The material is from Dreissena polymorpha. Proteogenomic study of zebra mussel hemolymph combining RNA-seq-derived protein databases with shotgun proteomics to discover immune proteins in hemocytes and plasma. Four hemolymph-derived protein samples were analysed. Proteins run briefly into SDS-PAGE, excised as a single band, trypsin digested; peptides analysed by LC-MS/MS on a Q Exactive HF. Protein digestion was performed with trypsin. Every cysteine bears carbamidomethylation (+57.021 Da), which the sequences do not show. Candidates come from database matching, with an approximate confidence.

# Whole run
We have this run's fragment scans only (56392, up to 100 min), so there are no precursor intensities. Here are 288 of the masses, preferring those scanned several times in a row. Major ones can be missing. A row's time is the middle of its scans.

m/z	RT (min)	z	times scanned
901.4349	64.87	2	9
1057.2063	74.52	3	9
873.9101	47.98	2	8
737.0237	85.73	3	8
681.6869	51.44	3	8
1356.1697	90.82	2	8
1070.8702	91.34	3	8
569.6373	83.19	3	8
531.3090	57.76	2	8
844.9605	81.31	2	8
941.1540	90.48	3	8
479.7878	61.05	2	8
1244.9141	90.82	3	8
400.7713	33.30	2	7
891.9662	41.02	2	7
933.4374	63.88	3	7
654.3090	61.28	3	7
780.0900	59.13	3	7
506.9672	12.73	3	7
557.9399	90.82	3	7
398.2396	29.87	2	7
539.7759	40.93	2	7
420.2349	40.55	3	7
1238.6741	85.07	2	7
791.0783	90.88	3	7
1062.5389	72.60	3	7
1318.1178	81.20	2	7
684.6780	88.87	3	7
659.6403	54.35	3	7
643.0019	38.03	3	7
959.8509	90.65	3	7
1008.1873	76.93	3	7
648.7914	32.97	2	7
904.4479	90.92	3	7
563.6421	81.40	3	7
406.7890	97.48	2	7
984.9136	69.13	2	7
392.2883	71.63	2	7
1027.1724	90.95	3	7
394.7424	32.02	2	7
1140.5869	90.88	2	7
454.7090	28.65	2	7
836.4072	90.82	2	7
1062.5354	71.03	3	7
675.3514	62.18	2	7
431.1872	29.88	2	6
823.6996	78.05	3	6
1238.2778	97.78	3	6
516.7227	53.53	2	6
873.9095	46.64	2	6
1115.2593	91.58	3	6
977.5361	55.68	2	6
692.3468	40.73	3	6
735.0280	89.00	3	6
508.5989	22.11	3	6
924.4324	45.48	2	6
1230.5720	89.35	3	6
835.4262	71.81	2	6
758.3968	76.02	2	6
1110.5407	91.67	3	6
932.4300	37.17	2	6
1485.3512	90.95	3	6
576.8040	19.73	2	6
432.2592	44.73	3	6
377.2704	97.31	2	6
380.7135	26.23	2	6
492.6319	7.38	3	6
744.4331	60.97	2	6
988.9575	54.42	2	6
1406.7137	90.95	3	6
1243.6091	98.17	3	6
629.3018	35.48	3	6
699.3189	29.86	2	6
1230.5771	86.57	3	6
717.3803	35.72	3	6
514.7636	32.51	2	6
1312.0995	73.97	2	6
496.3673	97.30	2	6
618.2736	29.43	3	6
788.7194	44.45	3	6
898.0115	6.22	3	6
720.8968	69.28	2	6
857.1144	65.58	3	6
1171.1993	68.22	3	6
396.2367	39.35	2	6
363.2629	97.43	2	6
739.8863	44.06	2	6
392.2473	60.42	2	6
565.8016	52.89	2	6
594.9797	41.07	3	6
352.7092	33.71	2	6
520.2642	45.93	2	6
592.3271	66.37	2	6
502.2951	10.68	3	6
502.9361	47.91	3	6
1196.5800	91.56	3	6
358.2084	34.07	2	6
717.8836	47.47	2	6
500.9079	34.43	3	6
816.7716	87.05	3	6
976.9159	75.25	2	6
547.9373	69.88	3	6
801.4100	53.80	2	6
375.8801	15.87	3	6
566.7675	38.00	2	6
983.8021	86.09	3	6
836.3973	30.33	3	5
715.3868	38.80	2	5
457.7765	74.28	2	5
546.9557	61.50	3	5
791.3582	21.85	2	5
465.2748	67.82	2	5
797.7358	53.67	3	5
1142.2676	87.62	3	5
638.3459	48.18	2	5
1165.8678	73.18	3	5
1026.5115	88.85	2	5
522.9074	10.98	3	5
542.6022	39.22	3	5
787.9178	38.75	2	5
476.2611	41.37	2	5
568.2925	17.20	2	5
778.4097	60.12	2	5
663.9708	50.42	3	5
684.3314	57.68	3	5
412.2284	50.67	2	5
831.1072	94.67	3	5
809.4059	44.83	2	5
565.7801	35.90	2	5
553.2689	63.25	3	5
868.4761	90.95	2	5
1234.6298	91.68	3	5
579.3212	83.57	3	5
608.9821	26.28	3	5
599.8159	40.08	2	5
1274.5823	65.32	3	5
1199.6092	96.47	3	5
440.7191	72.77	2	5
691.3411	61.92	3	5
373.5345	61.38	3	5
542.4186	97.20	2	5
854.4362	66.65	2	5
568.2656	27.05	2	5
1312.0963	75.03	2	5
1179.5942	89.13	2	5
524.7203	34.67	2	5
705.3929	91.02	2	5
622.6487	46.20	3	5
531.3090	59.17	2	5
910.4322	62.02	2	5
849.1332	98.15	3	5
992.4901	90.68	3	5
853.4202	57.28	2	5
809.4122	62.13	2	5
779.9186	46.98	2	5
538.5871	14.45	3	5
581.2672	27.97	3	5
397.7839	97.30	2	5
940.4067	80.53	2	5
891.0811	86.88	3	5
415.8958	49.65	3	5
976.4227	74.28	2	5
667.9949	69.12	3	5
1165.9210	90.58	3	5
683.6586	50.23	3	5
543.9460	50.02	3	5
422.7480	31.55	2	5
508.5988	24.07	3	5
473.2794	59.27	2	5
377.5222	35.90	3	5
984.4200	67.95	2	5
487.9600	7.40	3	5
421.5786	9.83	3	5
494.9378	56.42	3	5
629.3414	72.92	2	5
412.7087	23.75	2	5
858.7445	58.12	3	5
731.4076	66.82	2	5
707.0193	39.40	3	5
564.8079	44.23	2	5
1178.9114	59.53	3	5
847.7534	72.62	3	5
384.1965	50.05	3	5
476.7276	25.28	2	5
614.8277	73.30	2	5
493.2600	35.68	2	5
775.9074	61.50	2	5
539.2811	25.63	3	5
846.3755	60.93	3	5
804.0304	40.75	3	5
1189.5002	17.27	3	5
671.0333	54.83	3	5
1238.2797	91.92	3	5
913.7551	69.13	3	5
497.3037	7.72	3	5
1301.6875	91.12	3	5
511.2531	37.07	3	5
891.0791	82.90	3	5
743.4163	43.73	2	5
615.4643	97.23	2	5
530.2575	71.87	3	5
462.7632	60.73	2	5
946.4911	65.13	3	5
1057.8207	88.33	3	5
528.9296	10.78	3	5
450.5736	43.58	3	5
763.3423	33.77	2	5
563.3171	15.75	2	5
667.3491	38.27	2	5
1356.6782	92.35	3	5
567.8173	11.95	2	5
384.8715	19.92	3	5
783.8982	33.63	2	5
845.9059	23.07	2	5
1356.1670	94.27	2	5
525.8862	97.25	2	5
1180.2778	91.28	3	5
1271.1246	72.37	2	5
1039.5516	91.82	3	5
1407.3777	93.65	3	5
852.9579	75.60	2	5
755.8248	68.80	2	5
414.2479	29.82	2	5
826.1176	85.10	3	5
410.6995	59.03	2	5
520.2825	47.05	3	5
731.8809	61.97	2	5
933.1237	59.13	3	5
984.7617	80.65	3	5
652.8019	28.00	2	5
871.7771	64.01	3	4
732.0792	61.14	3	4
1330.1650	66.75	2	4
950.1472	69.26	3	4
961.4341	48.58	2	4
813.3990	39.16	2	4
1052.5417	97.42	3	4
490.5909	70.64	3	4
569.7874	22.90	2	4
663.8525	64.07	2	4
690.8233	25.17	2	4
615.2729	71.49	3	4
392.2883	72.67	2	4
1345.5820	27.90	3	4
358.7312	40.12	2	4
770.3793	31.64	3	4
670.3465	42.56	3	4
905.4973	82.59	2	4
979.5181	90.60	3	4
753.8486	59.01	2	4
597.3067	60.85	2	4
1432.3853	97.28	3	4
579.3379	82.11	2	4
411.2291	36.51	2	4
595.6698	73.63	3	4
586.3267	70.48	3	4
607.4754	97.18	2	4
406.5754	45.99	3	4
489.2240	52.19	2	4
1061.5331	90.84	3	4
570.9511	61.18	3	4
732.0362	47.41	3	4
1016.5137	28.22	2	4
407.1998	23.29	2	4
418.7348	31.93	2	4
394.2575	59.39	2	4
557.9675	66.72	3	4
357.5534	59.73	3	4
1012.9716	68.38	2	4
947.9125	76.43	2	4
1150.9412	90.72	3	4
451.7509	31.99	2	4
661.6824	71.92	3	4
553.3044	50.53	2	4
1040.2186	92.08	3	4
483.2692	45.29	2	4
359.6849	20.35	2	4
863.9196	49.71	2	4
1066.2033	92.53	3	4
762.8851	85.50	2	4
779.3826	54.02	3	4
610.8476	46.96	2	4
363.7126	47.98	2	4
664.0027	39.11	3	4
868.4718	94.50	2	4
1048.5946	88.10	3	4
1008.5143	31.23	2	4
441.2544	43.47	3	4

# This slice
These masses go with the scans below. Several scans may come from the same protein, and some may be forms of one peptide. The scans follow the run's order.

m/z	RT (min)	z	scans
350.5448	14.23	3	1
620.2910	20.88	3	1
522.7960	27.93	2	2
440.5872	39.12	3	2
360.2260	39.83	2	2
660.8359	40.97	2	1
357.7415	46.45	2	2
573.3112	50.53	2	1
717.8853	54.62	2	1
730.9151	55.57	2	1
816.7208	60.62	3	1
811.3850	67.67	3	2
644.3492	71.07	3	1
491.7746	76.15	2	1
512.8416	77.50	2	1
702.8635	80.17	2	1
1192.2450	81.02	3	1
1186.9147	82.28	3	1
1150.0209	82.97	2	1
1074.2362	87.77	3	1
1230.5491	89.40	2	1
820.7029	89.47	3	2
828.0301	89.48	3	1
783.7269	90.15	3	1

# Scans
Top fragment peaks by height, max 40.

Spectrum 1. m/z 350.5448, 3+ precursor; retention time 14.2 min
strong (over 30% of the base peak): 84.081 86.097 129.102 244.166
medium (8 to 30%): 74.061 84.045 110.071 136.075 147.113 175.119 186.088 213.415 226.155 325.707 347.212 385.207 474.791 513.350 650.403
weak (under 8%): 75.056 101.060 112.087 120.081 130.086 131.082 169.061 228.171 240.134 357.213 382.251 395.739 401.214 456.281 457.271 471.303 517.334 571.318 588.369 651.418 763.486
Best hit: TGQLHIRPK, probability 99%
From: Uncharacterized protein (DPMN_003926, A0A9D4MQM3)
Fragment annotation:
147.113 → y1
74.061 → y1^2+
244.166 → y2
513.350 → y4
650.403 → y5
325.707 → y5^2+
763.486 → y6
382.251 → y6^2+
474.791 → y8^2+
129.102 → y1-18
130.086 → y1-17
226.155 → y2-18
131.082 → a2
186.088 → int. GQ
84.045 → Imm-Q-17
84.081 → Imm-K-17
86.097 → Imm-L/I
110.071 → Imm-H
112.087 → Imm-R-17

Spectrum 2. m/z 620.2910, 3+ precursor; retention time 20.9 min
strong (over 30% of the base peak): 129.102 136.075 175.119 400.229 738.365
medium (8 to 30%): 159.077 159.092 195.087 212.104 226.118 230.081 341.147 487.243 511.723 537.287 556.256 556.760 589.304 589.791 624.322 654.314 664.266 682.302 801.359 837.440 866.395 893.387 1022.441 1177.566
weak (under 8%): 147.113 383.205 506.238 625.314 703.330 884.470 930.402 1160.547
Best hit: WATHGEPNEVNSHPQR, probability 99%
From: glutamine--fructose-6-phosphate transaminase (isomerizing) (DPMN_029945, A0A9D4RHL1)
Fragment annotation:
175.119 → y1
400.229 → y3
537.287 → y4
624.322 → y5
738.365 → y6
837.440 → y7
1177.566 → y10
801.359 → y14^2+
682.302 → b6
893.387 → b8
1022.441 → b9
511.723 → b9^2+
383.205 → y3-17
1160.547 → y10-17
195.087 → int. HG
212.104 → int. PN
226.118 → int. PQ
341.147 → int. EPN
159.092 → Imm-W

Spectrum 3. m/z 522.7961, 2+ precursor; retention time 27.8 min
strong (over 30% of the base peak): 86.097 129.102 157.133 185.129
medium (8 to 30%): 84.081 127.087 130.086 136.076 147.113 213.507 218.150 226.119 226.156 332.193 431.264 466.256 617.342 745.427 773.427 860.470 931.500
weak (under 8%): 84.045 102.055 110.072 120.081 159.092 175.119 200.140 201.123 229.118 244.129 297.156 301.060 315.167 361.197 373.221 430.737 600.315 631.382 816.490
Best hit: IADKWVNAK, probability 99%
From: RRM domain-containing protein (DPMN_017848, A0A9D4S7U8)
Fragment annotation:
147.113 → y1
218.150 → y2
332.193 → y3
431.264 → y4
617.342 → y5
373.221 → y6^2+
860.470 → y7
430.737 → y7^2+
931.500 → y8
466.256 → y8^2+
185.129 → b2
129.102 → y1-18
130.086 → y1-17
200.140 → y2-18
201.123 → y2-17
315.167 → y3-17
600.315 → y5-17
157.133 → a2
244.129 → int. DK
84.081 → Imm-K-17
86.097 → Imm-L/I
159.092 → Imm-W

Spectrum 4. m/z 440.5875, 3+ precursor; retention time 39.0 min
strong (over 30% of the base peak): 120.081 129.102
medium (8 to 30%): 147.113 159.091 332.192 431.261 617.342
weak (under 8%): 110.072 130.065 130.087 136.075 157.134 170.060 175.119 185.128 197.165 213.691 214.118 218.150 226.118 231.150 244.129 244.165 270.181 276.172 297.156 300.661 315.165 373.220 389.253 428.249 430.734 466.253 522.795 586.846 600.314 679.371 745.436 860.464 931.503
Compared with scan 3, this peptide measures about 275.16 Da heavier. The peaks in common include scan 3's y3, y4, y5, y6^2+, y7, y7^2+, y8 and y8^2+.
Best hit: FKIADKWVNAK, probability 99%
From: RRM domain-containing protein (DPMN_017848, A0A9D4S7U8)
Fragment annotation:
147.113 → y1
218.150 → y2
332.192 → y3
431.261 → y4
617.342 → y5
745.436 → y6
373.220 → y6^2+
860.464 → y7
430.734 → y7^2+
931.503 → y8
466.253 → y8^2+
522.795 → y9^2+
586.846 → y10^2+
276.172 → b2
389.253 → b3
129.102 → y1-18
130.087 → y1-17
315.165 → y3-17
600.314 → y5-17
300.661 → y5-17^2+
157.134 → int. IA-28
185.128 → int. IA
214.118 → int. VN
244.129 → int. DK
428.249 → int. KIAD
120.081 → Imm-F
159.091 → Imm-W

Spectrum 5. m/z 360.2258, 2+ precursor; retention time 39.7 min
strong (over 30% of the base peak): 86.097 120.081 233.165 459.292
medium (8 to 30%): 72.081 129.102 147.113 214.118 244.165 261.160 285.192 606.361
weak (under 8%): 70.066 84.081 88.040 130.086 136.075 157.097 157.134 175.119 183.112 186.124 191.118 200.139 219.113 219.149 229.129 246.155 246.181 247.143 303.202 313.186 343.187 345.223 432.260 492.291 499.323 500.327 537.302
Best hit: LFVGGVK, probability 95%
From: RRM domain-containing protein (DPMN_017848, A0A9D4S7U8)
Fragment annotation:
147.113 → y1
246.181 → y2
303.202 → y3
459.292 → y5
606.361 → y6
261.160 → b2
129.102 → y1-18
130.086 → y1-17
285.192 → y3-18
233.165 → a2
157.097 → int. VG
214.118 → int. VGG
219.149 → int. FV-28
247.143 → int. FV
313.186 → int. VGGV
72.081 → Imm-V
84.081 → Imm-K-17
86.097 → Imm-L/I
120.081 → Imm-F

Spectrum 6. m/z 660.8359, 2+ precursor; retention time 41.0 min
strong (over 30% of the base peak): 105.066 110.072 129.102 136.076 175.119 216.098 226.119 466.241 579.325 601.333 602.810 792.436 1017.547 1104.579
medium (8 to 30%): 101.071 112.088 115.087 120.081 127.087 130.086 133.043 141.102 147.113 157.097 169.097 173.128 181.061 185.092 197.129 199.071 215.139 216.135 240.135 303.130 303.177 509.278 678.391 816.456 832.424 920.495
Best hit: SQSPQNVLYGAR at M+1, probability 90%
From: CCHC NOA-type domain-containing protein (DPMN_121147, A0A9D4GM77)
Fragment annotation:
175.119 → y1
303.177 → y3
466.241 → y4
579.325 → y5
678.391 → y6
792.436 → y7
920.495 → y8
1017.547 → y9
509.278 → y9^2+
1104.579 → y10
216.098 → b2
303.130 → b3
199.071 → b2-17
157.097 → int. SP-28
185.092 → int. SP
226.119 → int. PQ
101.071 → Imm-Q
112.088 → Imm-R-17
136.076 → Imm-Y

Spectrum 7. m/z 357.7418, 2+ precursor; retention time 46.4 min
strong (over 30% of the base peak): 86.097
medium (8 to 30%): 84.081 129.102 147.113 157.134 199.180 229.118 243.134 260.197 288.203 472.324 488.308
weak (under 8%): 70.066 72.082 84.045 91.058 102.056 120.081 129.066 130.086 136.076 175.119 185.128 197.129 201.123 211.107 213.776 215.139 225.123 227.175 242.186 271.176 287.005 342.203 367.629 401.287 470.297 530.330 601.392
Best hit: unidentified

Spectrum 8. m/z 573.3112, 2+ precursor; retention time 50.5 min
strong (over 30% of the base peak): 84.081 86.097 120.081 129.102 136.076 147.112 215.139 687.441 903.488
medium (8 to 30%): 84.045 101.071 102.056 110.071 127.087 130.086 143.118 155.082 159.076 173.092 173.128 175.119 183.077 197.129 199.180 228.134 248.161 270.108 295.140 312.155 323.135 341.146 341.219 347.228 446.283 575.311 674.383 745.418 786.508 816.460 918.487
Best hit: EISAAVESAIR, probability 99%
From: Sulfatase N-terminal domain-containing protein (DPMN_089268, A0A9D4QXA1)
Fragment annotation:
175.119 → y1
575.311 → y5
674.383 → y6
745.418 → y7
816.460 → y8
903.488 → y9
312.155 → b3-18
102.056 → a1
215.139 → a2
84.045 → Imm-E-18
86.097 → Imm-L/I

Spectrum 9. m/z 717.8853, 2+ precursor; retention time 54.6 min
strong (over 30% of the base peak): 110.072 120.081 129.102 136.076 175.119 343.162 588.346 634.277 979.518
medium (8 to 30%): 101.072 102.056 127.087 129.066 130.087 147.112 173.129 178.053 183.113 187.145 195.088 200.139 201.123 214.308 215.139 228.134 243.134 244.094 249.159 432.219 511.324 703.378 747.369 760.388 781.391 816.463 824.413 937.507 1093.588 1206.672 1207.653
Best hit: INDLYIDLRDGK, probability 99%
From: Calponin-homology (CH) domain-containing protein (DPMN_099629, A0A9D4LE94)
Fragment annotation:
147.112 → y1
588.346 → y5
703.378 → y6
816.463 → y7
979.518 → y8
1207.653 → y10
228.134 → b2
343.162 → b3
129.102 → y1-18
130.087 → y1-17
200.139 → a2
136.076 → Imm-Y

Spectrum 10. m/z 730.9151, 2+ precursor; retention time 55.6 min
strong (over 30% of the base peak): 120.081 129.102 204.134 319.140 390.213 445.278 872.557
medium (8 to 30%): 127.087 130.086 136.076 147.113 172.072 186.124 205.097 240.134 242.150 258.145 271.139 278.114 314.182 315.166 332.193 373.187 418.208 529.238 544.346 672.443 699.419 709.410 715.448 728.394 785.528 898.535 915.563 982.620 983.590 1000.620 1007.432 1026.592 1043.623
Best hit: FGNVQSIK[Carbamyl]VIQGK, probability 50%
From: RRM domain-containing protein (DPMN_017848, A0A9D4S7U8), if the peptide is right
Fragment annotation:
147.113 → y1
204.134 → y2
332.193 → y3
445.278 → y4
544.346 → y5
715.448 → y6
915.563 → y8
1043.623 → y9
205.097 → b2
319.140 → b3
418.208 → b4
129.102 → y1-18
130.086 → y1-17
186.124 → y2-18
314.182 → y3-18
315.166 → y3-17
898.535 → y8-17
1026.592 → y9-17
529.238 → b5-17
390.213 → a4
172.072 → int. GN
242.150 → int. IQ
271.139 → int. GNV
120.081 → Imm-F

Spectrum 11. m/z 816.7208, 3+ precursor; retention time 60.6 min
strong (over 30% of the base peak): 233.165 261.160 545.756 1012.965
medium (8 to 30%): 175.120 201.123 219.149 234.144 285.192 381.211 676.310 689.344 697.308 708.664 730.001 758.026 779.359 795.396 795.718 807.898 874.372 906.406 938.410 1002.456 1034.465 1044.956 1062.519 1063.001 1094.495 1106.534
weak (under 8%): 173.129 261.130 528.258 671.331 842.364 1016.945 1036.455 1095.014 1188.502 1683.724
Best hit: LFVGGVKDDMSEDM[Oxidation]IREEFSK, probability 90%
From: RRM domain-containing protein (DPMN_017848, A0A9D4S7U8)
Fragment annotation:
234.144 → y2
381.211 → y3
795.396 → y6
528.258 → y8^2+
874.372 → y14^2+
938.410 → y15^2+
1044.956 → y18^2+
1094.495 → y19^2+
730.001 → y19^3+
261.160 → b2
1062.519 → b10
697.308 → b13^2+
1034.465 → b18^2+
906.406 → y15-64^2+
1012.965 → y18-64^2+
1036.455 → y18-17^2+
233.165 → a2
285.192 → int. GVK

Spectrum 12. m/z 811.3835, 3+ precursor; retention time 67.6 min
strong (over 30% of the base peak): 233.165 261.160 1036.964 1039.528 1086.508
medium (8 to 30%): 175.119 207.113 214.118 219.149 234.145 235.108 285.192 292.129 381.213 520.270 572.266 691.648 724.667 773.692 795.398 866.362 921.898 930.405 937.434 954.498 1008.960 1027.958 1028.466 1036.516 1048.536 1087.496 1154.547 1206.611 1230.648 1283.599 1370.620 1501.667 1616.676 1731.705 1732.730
Relative to scan 11, the neutral mass is about 16.01 Da lighter. Shared peaks include that scan's b2, y2, y3 and y6. Moved by the same mass, divided by the ion's charge: scan 11's y14^2+ to 866.362, y15^2+ to 930.405, y18^2+ to 1036.964, y19^2+ to 1086.508, y19^3+ to 724.667.
Best hit: LFVGGVKDDMSEDMIREEFSK, probability 90%
From: RRM domain-containing protein (DPMN_017848, A0A9D4S7U8)
Fragment annotation:
234.145 → y2
381.213 → y3
795.398 → y6
1039.528 → y8
520.270 → y8^2+
1154.547 → y9
1283.599 → y10
1370.620 → y11
1501.667 → y12
1616.676 → y13
1731.705 → y14
866.362 → y14^2+
930.405 → y15^2+
1036.964 → y18^2+
691.648 → y18^3+
1086.508 → y19^2+
724.667 → y19^3+
773.692 → y20^3+
261.160 → b2
921.898 → y15-17^2+
1027.958 → y18-18^2+
1028.466 → y18-17^2+
233.165 → a2
207.113 → int. FS-28
214.118 → int. VGG
235.108 → int. FS
285.192 → int. GVK

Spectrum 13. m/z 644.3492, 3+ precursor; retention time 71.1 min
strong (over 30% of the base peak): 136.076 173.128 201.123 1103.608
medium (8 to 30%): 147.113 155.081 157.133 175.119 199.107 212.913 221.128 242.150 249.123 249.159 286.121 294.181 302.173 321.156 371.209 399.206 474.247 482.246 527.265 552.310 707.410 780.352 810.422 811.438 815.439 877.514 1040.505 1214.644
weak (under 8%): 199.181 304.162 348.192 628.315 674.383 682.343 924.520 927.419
Best hit: SITPGMLQPEGLGLDKFK, probability 90%
From: EF-hand domain-containing protein (DPMN_027016, A0A9D4LSB1)
Fragment annotation:
147.113 → y1
294.181 → y2
707.410 → y6
877.514 → y8
1103.608 → y10
552.310 → y10^2+
815.439 → y15^2+
201.123 → b2
302.173 → b3
1214.644 → y11-17
810.422 → b8-18
173.128 → a2
155.081 → int. PG
199.107 → int. TP
242.150 → int. LQ
286.121 → int. PGM
399.206 → int. PGML
527.265 → int. PGMLQ

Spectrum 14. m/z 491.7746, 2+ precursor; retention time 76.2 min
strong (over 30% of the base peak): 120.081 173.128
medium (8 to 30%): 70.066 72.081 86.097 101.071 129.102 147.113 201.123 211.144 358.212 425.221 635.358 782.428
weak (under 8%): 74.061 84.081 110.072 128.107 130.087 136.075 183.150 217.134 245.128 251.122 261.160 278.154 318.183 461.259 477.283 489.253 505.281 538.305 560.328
Best hit: TVFPLFMK, probability 99%
From: Beta-catenin-like protein 1 (DPMN_178371, A0A9D4EAS3)
Fragment annotation:
147.113 → y1
278.154 → y2
425.221 → y3
538.305 → y4
635.358 → y5
318.183 → y5^2+
782.428 → y6
201.123 → b2
129.102 → y1-18
130.087 → y1-17
74.061 → a1
173.128 → a2
183.150 → int. PL-28
211.144 → int. PL
217.134 → int. FP-28
245.128 → int. FP
261.160 → int. LF
358.212 → int. FPL
489.253 → int. PLFM
505.281 → int. FPLF
70.066 → Imm-P
72.081 → Imm-V
84.081 → Imm-K-17
86.097 → Imm-L/I
120.081 → Imm-F

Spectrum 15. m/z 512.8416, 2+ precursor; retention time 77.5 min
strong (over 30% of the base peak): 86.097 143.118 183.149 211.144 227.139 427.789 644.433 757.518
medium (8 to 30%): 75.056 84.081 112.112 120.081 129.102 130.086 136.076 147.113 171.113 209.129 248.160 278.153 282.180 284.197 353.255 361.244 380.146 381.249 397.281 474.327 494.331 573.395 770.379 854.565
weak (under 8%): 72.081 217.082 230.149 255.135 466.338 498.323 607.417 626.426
Best hit: GIPLAVLLTK, probability 99%
From: TLDc domain-containing protein (DPMN_148971, A0A9D4FCS5)
Fragment annotation:
147.113 → y1
248.160 → y2
361.244 → y3
474.327 → y4
573.395 → y5
644.433 → y6
757.518 → y7
854.565 → y8
427.789 → y8^2+
171.113 → b2
381.249 → b4
129.102 → y1-18
130.086 → y1-17
230.149 → y2-18
626.426 → y6-18
143.118 → a2
353.255 → a4
183.149 → int. IP-28
211.144 → int. IP
282.180 → int. PLA
284.197 → int. LAV
397.281 → int. LAVL
494.331 → int. PLAVL
607.417 → int. PLAVLL
72.081 → Imm-V
84.081 → Imm-K-17
86.097 → Imm-L/I

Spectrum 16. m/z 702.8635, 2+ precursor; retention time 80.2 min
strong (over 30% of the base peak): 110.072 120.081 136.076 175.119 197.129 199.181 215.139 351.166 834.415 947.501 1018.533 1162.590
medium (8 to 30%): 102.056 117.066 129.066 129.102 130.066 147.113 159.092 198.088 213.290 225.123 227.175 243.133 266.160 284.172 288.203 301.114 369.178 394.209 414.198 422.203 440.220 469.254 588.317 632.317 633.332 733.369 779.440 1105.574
Best hit: EIGSALTTYFFR, probability 99%
From: EF-hand domain-containing protein (DPMN_027016, A0A9D4LSB1)
Fragment annotation:
175.119 → y1
469.254 → y3
632.317 → y4
733.369 → y5
834.415 → y6
947.501 → y7
1018.533 → y8
1105.574 → y9
1162.590 → y10
243.133 → b2
225.123 → b2-18
369.178 → b4-18
440.220 → b5-18
102.056 → a1
215.139 → a2
120.081 → Imm-F
136.076 → Imm-Y

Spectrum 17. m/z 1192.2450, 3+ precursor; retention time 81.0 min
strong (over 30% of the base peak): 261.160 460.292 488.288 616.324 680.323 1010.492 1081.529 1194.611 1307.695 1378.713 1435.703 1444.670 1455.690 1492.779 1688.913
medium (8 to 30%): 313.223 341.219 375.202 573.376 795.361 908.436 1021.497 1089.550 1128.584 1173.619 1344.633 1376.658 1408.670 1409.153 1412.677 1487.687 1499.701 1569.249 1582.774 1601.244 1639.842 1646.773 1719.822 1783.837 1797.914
Best hit: IFLGGLSAETTEDSIKEHFGSYGNIIDCVVM[Oxidation]R, probability 90%
From: RRM domain-containing protein (DPMN_017848, A0A9D4S7U8)
Fragment annotation:
680.323 → y5
795.361 → y6
908.436 → y7
1499.701 → y13
1646.773 → y14
1783.837 → y15
1487.687 → y26^2+
1601.244 → y29^2+
261.160 → b2
488.288 → b5
616.324 → y5-64
1128.584 → y10-64
1435.703 → y13-64
1582.774 → y14-64
1719.822 → y15-64
1455.690 → y26-64^2+
1569.249 → b29-17^2+
460.292 → a5
341.219 → int. NII
375.202 → int. FLGG

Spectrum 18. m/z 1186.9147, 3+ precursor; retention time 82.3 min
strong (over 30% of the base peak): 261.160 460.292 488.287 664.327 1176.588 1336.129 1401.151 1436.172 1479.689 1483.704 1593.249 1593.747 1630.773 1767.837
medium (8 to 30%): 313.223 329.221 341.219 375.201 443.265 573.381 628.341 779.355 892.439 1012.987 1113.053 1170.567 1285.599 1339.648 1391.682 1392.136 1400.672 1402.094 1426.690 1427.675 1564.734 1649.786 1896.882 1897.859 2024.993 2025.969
Compared with scan 17, this peptide measures about 15.99 Da lighter. The peaks in common include that scan's b2 and b5. Moved by the same mass: scan 17's y5 to 664.327, y6 to 779.355, y7 to 892.439, y13 to 1483.704, y14 to 1630.773.
Best hit: IFLGGLSAETTEDSIKEHFGSYGNIIDCVVMR, probability 99%
From: RRM domain-containing protein (DPMN_017848, A0A9D4S7U8)
Fragment annotation:
664.327 → y5
779.355 → y6
892.439 → y7
1176.588 → y10
1339.648 → y11
1426.690 → y12
1483.704 → y13
1630.773 → y14
1767.837 → y15
1896.882 → y16
2024.993 → y17
1012.987 → y17^2+
1113.053 → y19^2+
1170.567 → y20^2+
1285.599 → y22^2+
1336.129 → y23^2+
1436.172 → y25^2+
1479.689 → y26^2+
1564.734 → y28^2+
1593.249 → y29^2+
1649.786 → y30^2+
261.160 → b2
488.287 → b5
1392.136 → y24-17^2+
1427.675 → y25-17^2+
460.292 → a5
329.221 → int. SIK
341.219 → int. NII
375.201 → int. FLGG
1593.747 → y29^2+ isotope

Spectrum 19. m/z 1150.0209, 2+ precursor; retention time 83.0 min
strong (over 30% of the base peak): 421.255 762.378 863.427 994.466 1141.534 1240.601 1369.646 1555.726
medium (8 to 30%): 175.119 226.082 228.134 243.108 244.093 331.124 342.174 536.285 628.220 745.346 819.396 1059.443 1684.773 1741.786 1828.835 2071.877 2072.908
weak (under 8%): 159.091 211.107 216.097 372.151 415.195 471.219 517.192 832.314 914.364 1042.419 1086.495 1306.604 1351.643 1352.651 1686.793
Best hit: VQNESGEWEVFMTPEDFVR, probability 99%
From: EF-hand domain-containing protein (DPMN_027016, A0A9D4LSB1)
Fragment annotation:
175.119 → y1
421.255 → y3
536.285 → y4
762.378 → y6
863.427 → y7
994.466 → y8
1141.534 → y9
1240.601 → y10
1369.646 → y11
1555.726 → y12
1684.773 → y13
1741.786 → y14
1828.835 → y15
228.134 → b2
342.174 → b3
471.219 → b4
1059.443 → b9
745.346 → y6-17
1351.643 → y11-18
211.107 → b2-17
1042.419 → b9-17
216.097 → int. NE-28
226.082 → int. NE-18
243.108 → int. QN
244.093 → int. NE
331.124 → int. NES
372.151 → int. QNE
415.195 → int. WEV
159.091 → Imm-W
1352.651 → y11-18 isotope

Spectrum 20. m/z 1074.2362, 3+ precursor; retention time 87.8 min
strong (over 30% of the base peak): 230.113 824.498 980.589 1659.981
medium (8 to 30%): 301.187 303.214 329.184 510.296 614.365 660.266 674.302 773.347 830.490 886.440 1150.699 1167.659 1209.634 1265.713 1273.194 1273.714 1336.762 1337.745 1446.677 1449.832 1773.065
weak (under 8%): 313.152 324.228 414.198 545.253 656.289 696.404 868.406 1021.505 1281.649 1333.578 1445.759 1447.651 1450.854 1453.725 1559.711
Best hit: TGAVTDEPTSQMDIIPIIADAVGVPLPVDRK at M+2, probability 98%
From: Sulfatase N-terminal domain-containing protein (DPMN_089268, A0A9D4QXA1)
Fragment annotation:
303.214 → y2
614.365 → y5
824.498 → y7
980.589 → y9
1150.699 → y11
1265.713 → y12
1336.762 → y13
1449.832 → y14
1659.981 → y16
830.490 → y16^2+
1773.065 → y17
1273.194 → y24^2+
1337.745 → y25^2+
1445.759 → y27^2+
230.113 → b3
329.184 → b4
545.253 → b6
674.302 → b7
1333.578 → b13
1559.711 → b15
656.289 → b7-18
301.187 → a4
324.228 → int. IIP
414.198 → int. PTSQ
510.296 → int. PIIAD
660.266 → int. PTSQMD

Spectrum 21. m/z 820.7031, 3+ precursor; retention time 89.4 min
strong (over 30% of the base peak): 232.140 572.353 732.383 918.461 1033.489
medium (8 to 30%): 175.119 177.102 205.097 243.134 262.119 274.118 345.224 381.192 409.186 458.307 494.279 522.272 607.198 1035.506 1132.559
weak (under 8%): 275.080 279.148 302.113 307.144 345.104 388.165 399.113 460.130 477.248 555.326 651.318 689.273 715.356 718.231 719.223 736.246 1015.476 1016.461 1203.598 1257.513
Best hit: GFGFIEFDDNDAVDWCNLIGR, probability 99%
From: RRM domain-containing protein (DPMN_017848, A0A9D4S7U8)
Fragment annotation:
175.119 → y1
232.140 → y2
345.224 → y3
458.307 → y4
572.353 → y5
732.383 → y6
918.461 → y7
1033.489 → y8
1132.559 → y9
1203.598 → y10
205.097 → b2
262.119 → b3
409.186 → b4
522.272 → b5
651.318 → b6
1257.513 → b11
555.326 → y5-17
715.356 → y6-17
1015.476 → y8-18
1016.461 → y8-17
177.102 → a2
381.192 → a4
494.279 → a5
243.134 → int. IE
274.118 → int. DW-28
275.080 → int. CN
302.113 → int. DW
345.104 → int. DDN
388.165 → int. CNL
460.130 → int. DDND

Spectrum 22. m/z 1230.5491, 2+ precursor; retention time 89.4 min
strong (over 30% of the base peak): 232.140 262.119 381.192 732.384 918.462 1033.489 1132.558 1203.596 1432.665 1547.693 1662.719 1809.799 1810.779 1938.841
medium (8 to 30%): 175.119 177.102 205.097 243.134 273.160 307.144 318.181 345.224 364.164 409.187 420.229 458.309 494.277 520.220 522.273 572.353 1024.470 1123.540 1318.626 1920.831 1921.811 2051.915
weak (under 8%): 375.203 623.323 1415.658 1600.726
The same neutral mass as scan 21, at another charge and at about the same time. Recurring here: that scan's y3, y4, y5, y6, y7, y8, y9 and y10.
Best hit: GFGFIEFDDNDAVDWCNLIGR, probability 99%
From: RRM domain-containing protein (DPMN_017848, A0A9D4S7U8)
Fragment annotation:
175.119 → y1
232.140 → y2
345.224 → y3
458.309 → y4
572.353 → y5
732.384 → y6
918.462 → y7
1033.489 → y8
1132.558 → y9
1203.596 → y10
1318.626 → y11
1432.665 → y12
1547.693 → y13
1662.719 → y14
1809.799 → y15
1938.841 → y16
2051.915 → y17
205.097 → b2
262.119 → b3
409.187 → b4
522.273 → b5
1920.831 → y16-18
1921.811 → y16-17
177.102 → a2
381.192 → a4
494.277 → a5
243.134 → int. IE
318.181 → int. GFI

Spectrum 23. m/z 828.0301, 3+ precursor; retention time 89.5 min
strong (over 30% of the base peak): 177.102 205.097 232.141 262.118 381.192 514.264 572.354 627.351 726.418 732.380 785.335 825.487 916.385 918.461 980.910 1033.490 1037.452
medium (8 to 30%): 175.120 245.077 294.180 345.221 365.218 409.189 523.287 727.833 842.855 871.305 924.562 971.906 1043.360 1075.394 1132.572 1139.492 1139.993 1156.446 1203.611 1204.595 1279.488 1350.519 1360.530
Compared with scan 21, the neutral mass is about 21.98 Da heavier. Shared peaks include scan 21's y2, y3, y5, y6, y7, y8, y9 and y10. Moved by the same mass: that scan's b11 to 1279.488.
Best hit: GFGFIEFDDNDAVDWCNLIGR and a sodium ion in place of a proton (+21.982 Da), position not fixed by the fragments, probability 90%
From: RRM domain-containing protein (DPMN_017848, A0A9D4S7U8)
Fragment annotation:
175.120 → y1
232.141 → y2
345.221 → y3
572.354 → y5
732.380 → y6
918.461 → y7
1033.490 → y8
1132.572 → y9
1203.611 → y10
727.833 → y12^2+
785.335 → y13^2+
842.855 → y14^2+
916.385 → y15^2+
980.910 → y16^2+
1037.452 → y17^2+
1139.492 → y19^2+
205.097 → b2
262.118 → b3
409.189 → b4
1279.488 → b11
1350.519 → b12
971.906 → y16-18^2+
177.102 → a2
381.192 → a4
1139.993 → y19^2+ isotope

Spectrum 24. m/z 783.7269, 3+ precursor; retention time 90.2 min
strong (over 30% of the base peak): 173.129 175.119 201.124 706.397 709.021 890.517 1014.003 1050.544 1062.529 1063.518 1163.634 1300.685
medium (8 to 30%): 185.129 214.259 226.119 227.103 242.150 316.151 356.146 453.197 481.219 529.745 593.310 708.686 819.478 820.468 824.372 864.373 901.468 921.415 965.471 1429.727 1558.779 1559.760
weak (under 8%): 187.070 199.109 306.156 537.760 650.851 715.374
Best hit: AGPPPEEIEEHICAIISSMLR, probability 99%
From: Beta-catenin-like protein 1 (DPMN_178371, A0A9D4EAS3)
Fragment annotation:
175.119 → y1
593.310 → y5
706.397 → y6
819.478 → y7
890.517 → y8
1050.544 → y9
1163.634 → y10
1300.685 → y11
650.851 → y11^2+
1429.727 → y12
715.374 → y12^2+
1558.779 → y13
965.471 → y16^2+
1014.003 → y17^2+
1062.529 → y18^2+
708.686 → y18^3+
226.119 → b3
173.129 → int. IS-28
185.129 → int. AI
199.109 → int. PE-28
201.124 → int. IS
227.103 → int. PE
356.146 → int. PEE
453.197 → int. PPEE

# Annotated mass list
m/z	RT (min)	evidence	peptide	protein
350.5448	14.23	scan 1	TGQLHIRPK	Uncharacterized protein (A0A9D4MQM3)
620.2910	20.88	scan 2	WATHGEPNEVNSHPQR	glutamine--fructose-6-phosphate transaminase (isomerizing) (A0A9D4RHL1)
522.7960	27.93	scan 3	IADKWVNAK	RRM domain-containing protein (A0A9D4S7U8)
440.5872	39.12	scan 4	FKIADKWVNAK	RRM domain-containing protein (A0A9D4S7U8)
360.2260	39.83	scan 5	LFVGGVK	RRM domain-containing protein (A0A9D4S7U8)
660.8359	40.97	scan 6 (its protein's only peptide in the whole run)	SQSPQNVLYGAR at M+1	CCHC NOA-type domain-containing protein (A0A9D4GM77) (rests on one peptide)
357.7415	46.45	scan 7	unknown	-
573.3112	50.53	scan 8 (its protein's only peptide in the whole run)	EISAAVESAIR	Sulfatase N-terminal domain-containing protein (A0A9D4QXA1) (rests on one peptide)
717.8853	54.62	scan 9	INDLYIDLRDGK	Calponin-homology (CH) domain-containing protein (A0A9D4LE94)
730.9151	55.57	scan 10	FGNVQSIK[Carbamyl]VIQGK (only a guess)	RRM domain-containing protein (A0A9D4S7U8), if the peptide is right
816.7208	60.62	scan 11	LFVGGVKDDMSEDM[Oxidation]IREEFSK	RRM domain-containing protein (A0A9D4S7U8)
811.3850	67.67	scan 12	LFVGGVKDDMSEDMIREEFSK	RRM domain-containing protein (A0A9D4S7U8)
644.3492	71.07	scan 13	SITPGMLQPEGLGLDKFK	EF-hand domain-containing protein (A0A9D4LSB1)
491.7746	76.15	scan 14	TVFPLFMK	Beta-catenin-like protein 1 (A0A9D4EAS3)
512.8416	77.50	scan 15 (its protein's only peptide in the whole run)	GIPLAVLLTK	TLDc domain-containing protein (A0A9D4FCS5) (rests on one peptide)
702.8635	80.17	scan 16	EIGSALTTYFFR	EF-hand domain-containing protein (A0A9D4LSB1)
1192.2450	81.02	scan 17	IFLGGLSAETTEDSIKEHFGSYGNIIDCVVM[Oxidation]R	RRM domain-containing protein (A0A9D4S7U8)
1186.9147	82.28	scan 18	IFLGGLSAETTEDSIKEHFGSYGNIIDCVVMR	RRM domain-containing protein (A0A9D4S7U8)
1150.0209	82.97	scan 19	VQNESGEWEVFMTPEDFVR	EF-hand domain-containing protein (A0A9D4LSB1)
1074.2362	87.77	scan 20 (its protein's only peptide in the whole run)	TGAVTDEPTSQMDIIPIIADAVGVPLPVDRK at M+2	Sulfatase N-terminal domain-containing protein (A0A9D4QXA1) (rests on one peptide)
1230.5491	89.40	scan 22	GFGFIEFDDNDAVDWCNLIGR	RRM domain-containing protein (A0A9D4S7U8)
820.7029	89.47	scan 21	GFGFIEFDDNDAVDWCNLIGR	RRM domain-containing protein (A0A9D4S7U8)
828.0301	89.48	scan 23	GFGFIEFDDNDAVDWCNLIGR and a sodium ion in place of a proton (+21.982 Da), position not fixed by the fragments	RRM domain-containing protein (A0A9D4S7U8)
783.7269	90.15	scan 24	AGPPPEEIEEHICAIISSMLR	Beta-catenin-like protein 1 (A0A9D4EAS3)

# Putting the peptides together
- Scans 3, 4, 5, 11, 12, 17, 18, 21, 22 and 23: 6 peptides of RRM domain-containing protein (DPMN_017848, A0A9D4S7U8). These scans cover residues 74-105, 166-186 and 200-231 of its 386 residues. Scan 10 may belong here too.
- Scans 8 and 20: 2 peptides of Sulfatase N-terminal domain-containing protein (DPMN_089268, A0A9D4QXA1). These scans cover residues 378-408 and 507-517 of its 565 residues.
- Scans 13, 16 and 19: 3 peptides of EF-hand domain-containing protein (DPMN_027016, A0A9D4LSB1). These scans cover residues 193-229 and 323-334 of its 431 residues.
- Scans 14 and 24: 2 peptides of Beta-catenin-like protein 1 (DPMN_178371, A0A9D4EAS3). These scans cover residues 376-383 and 390-410 of its 557 residues.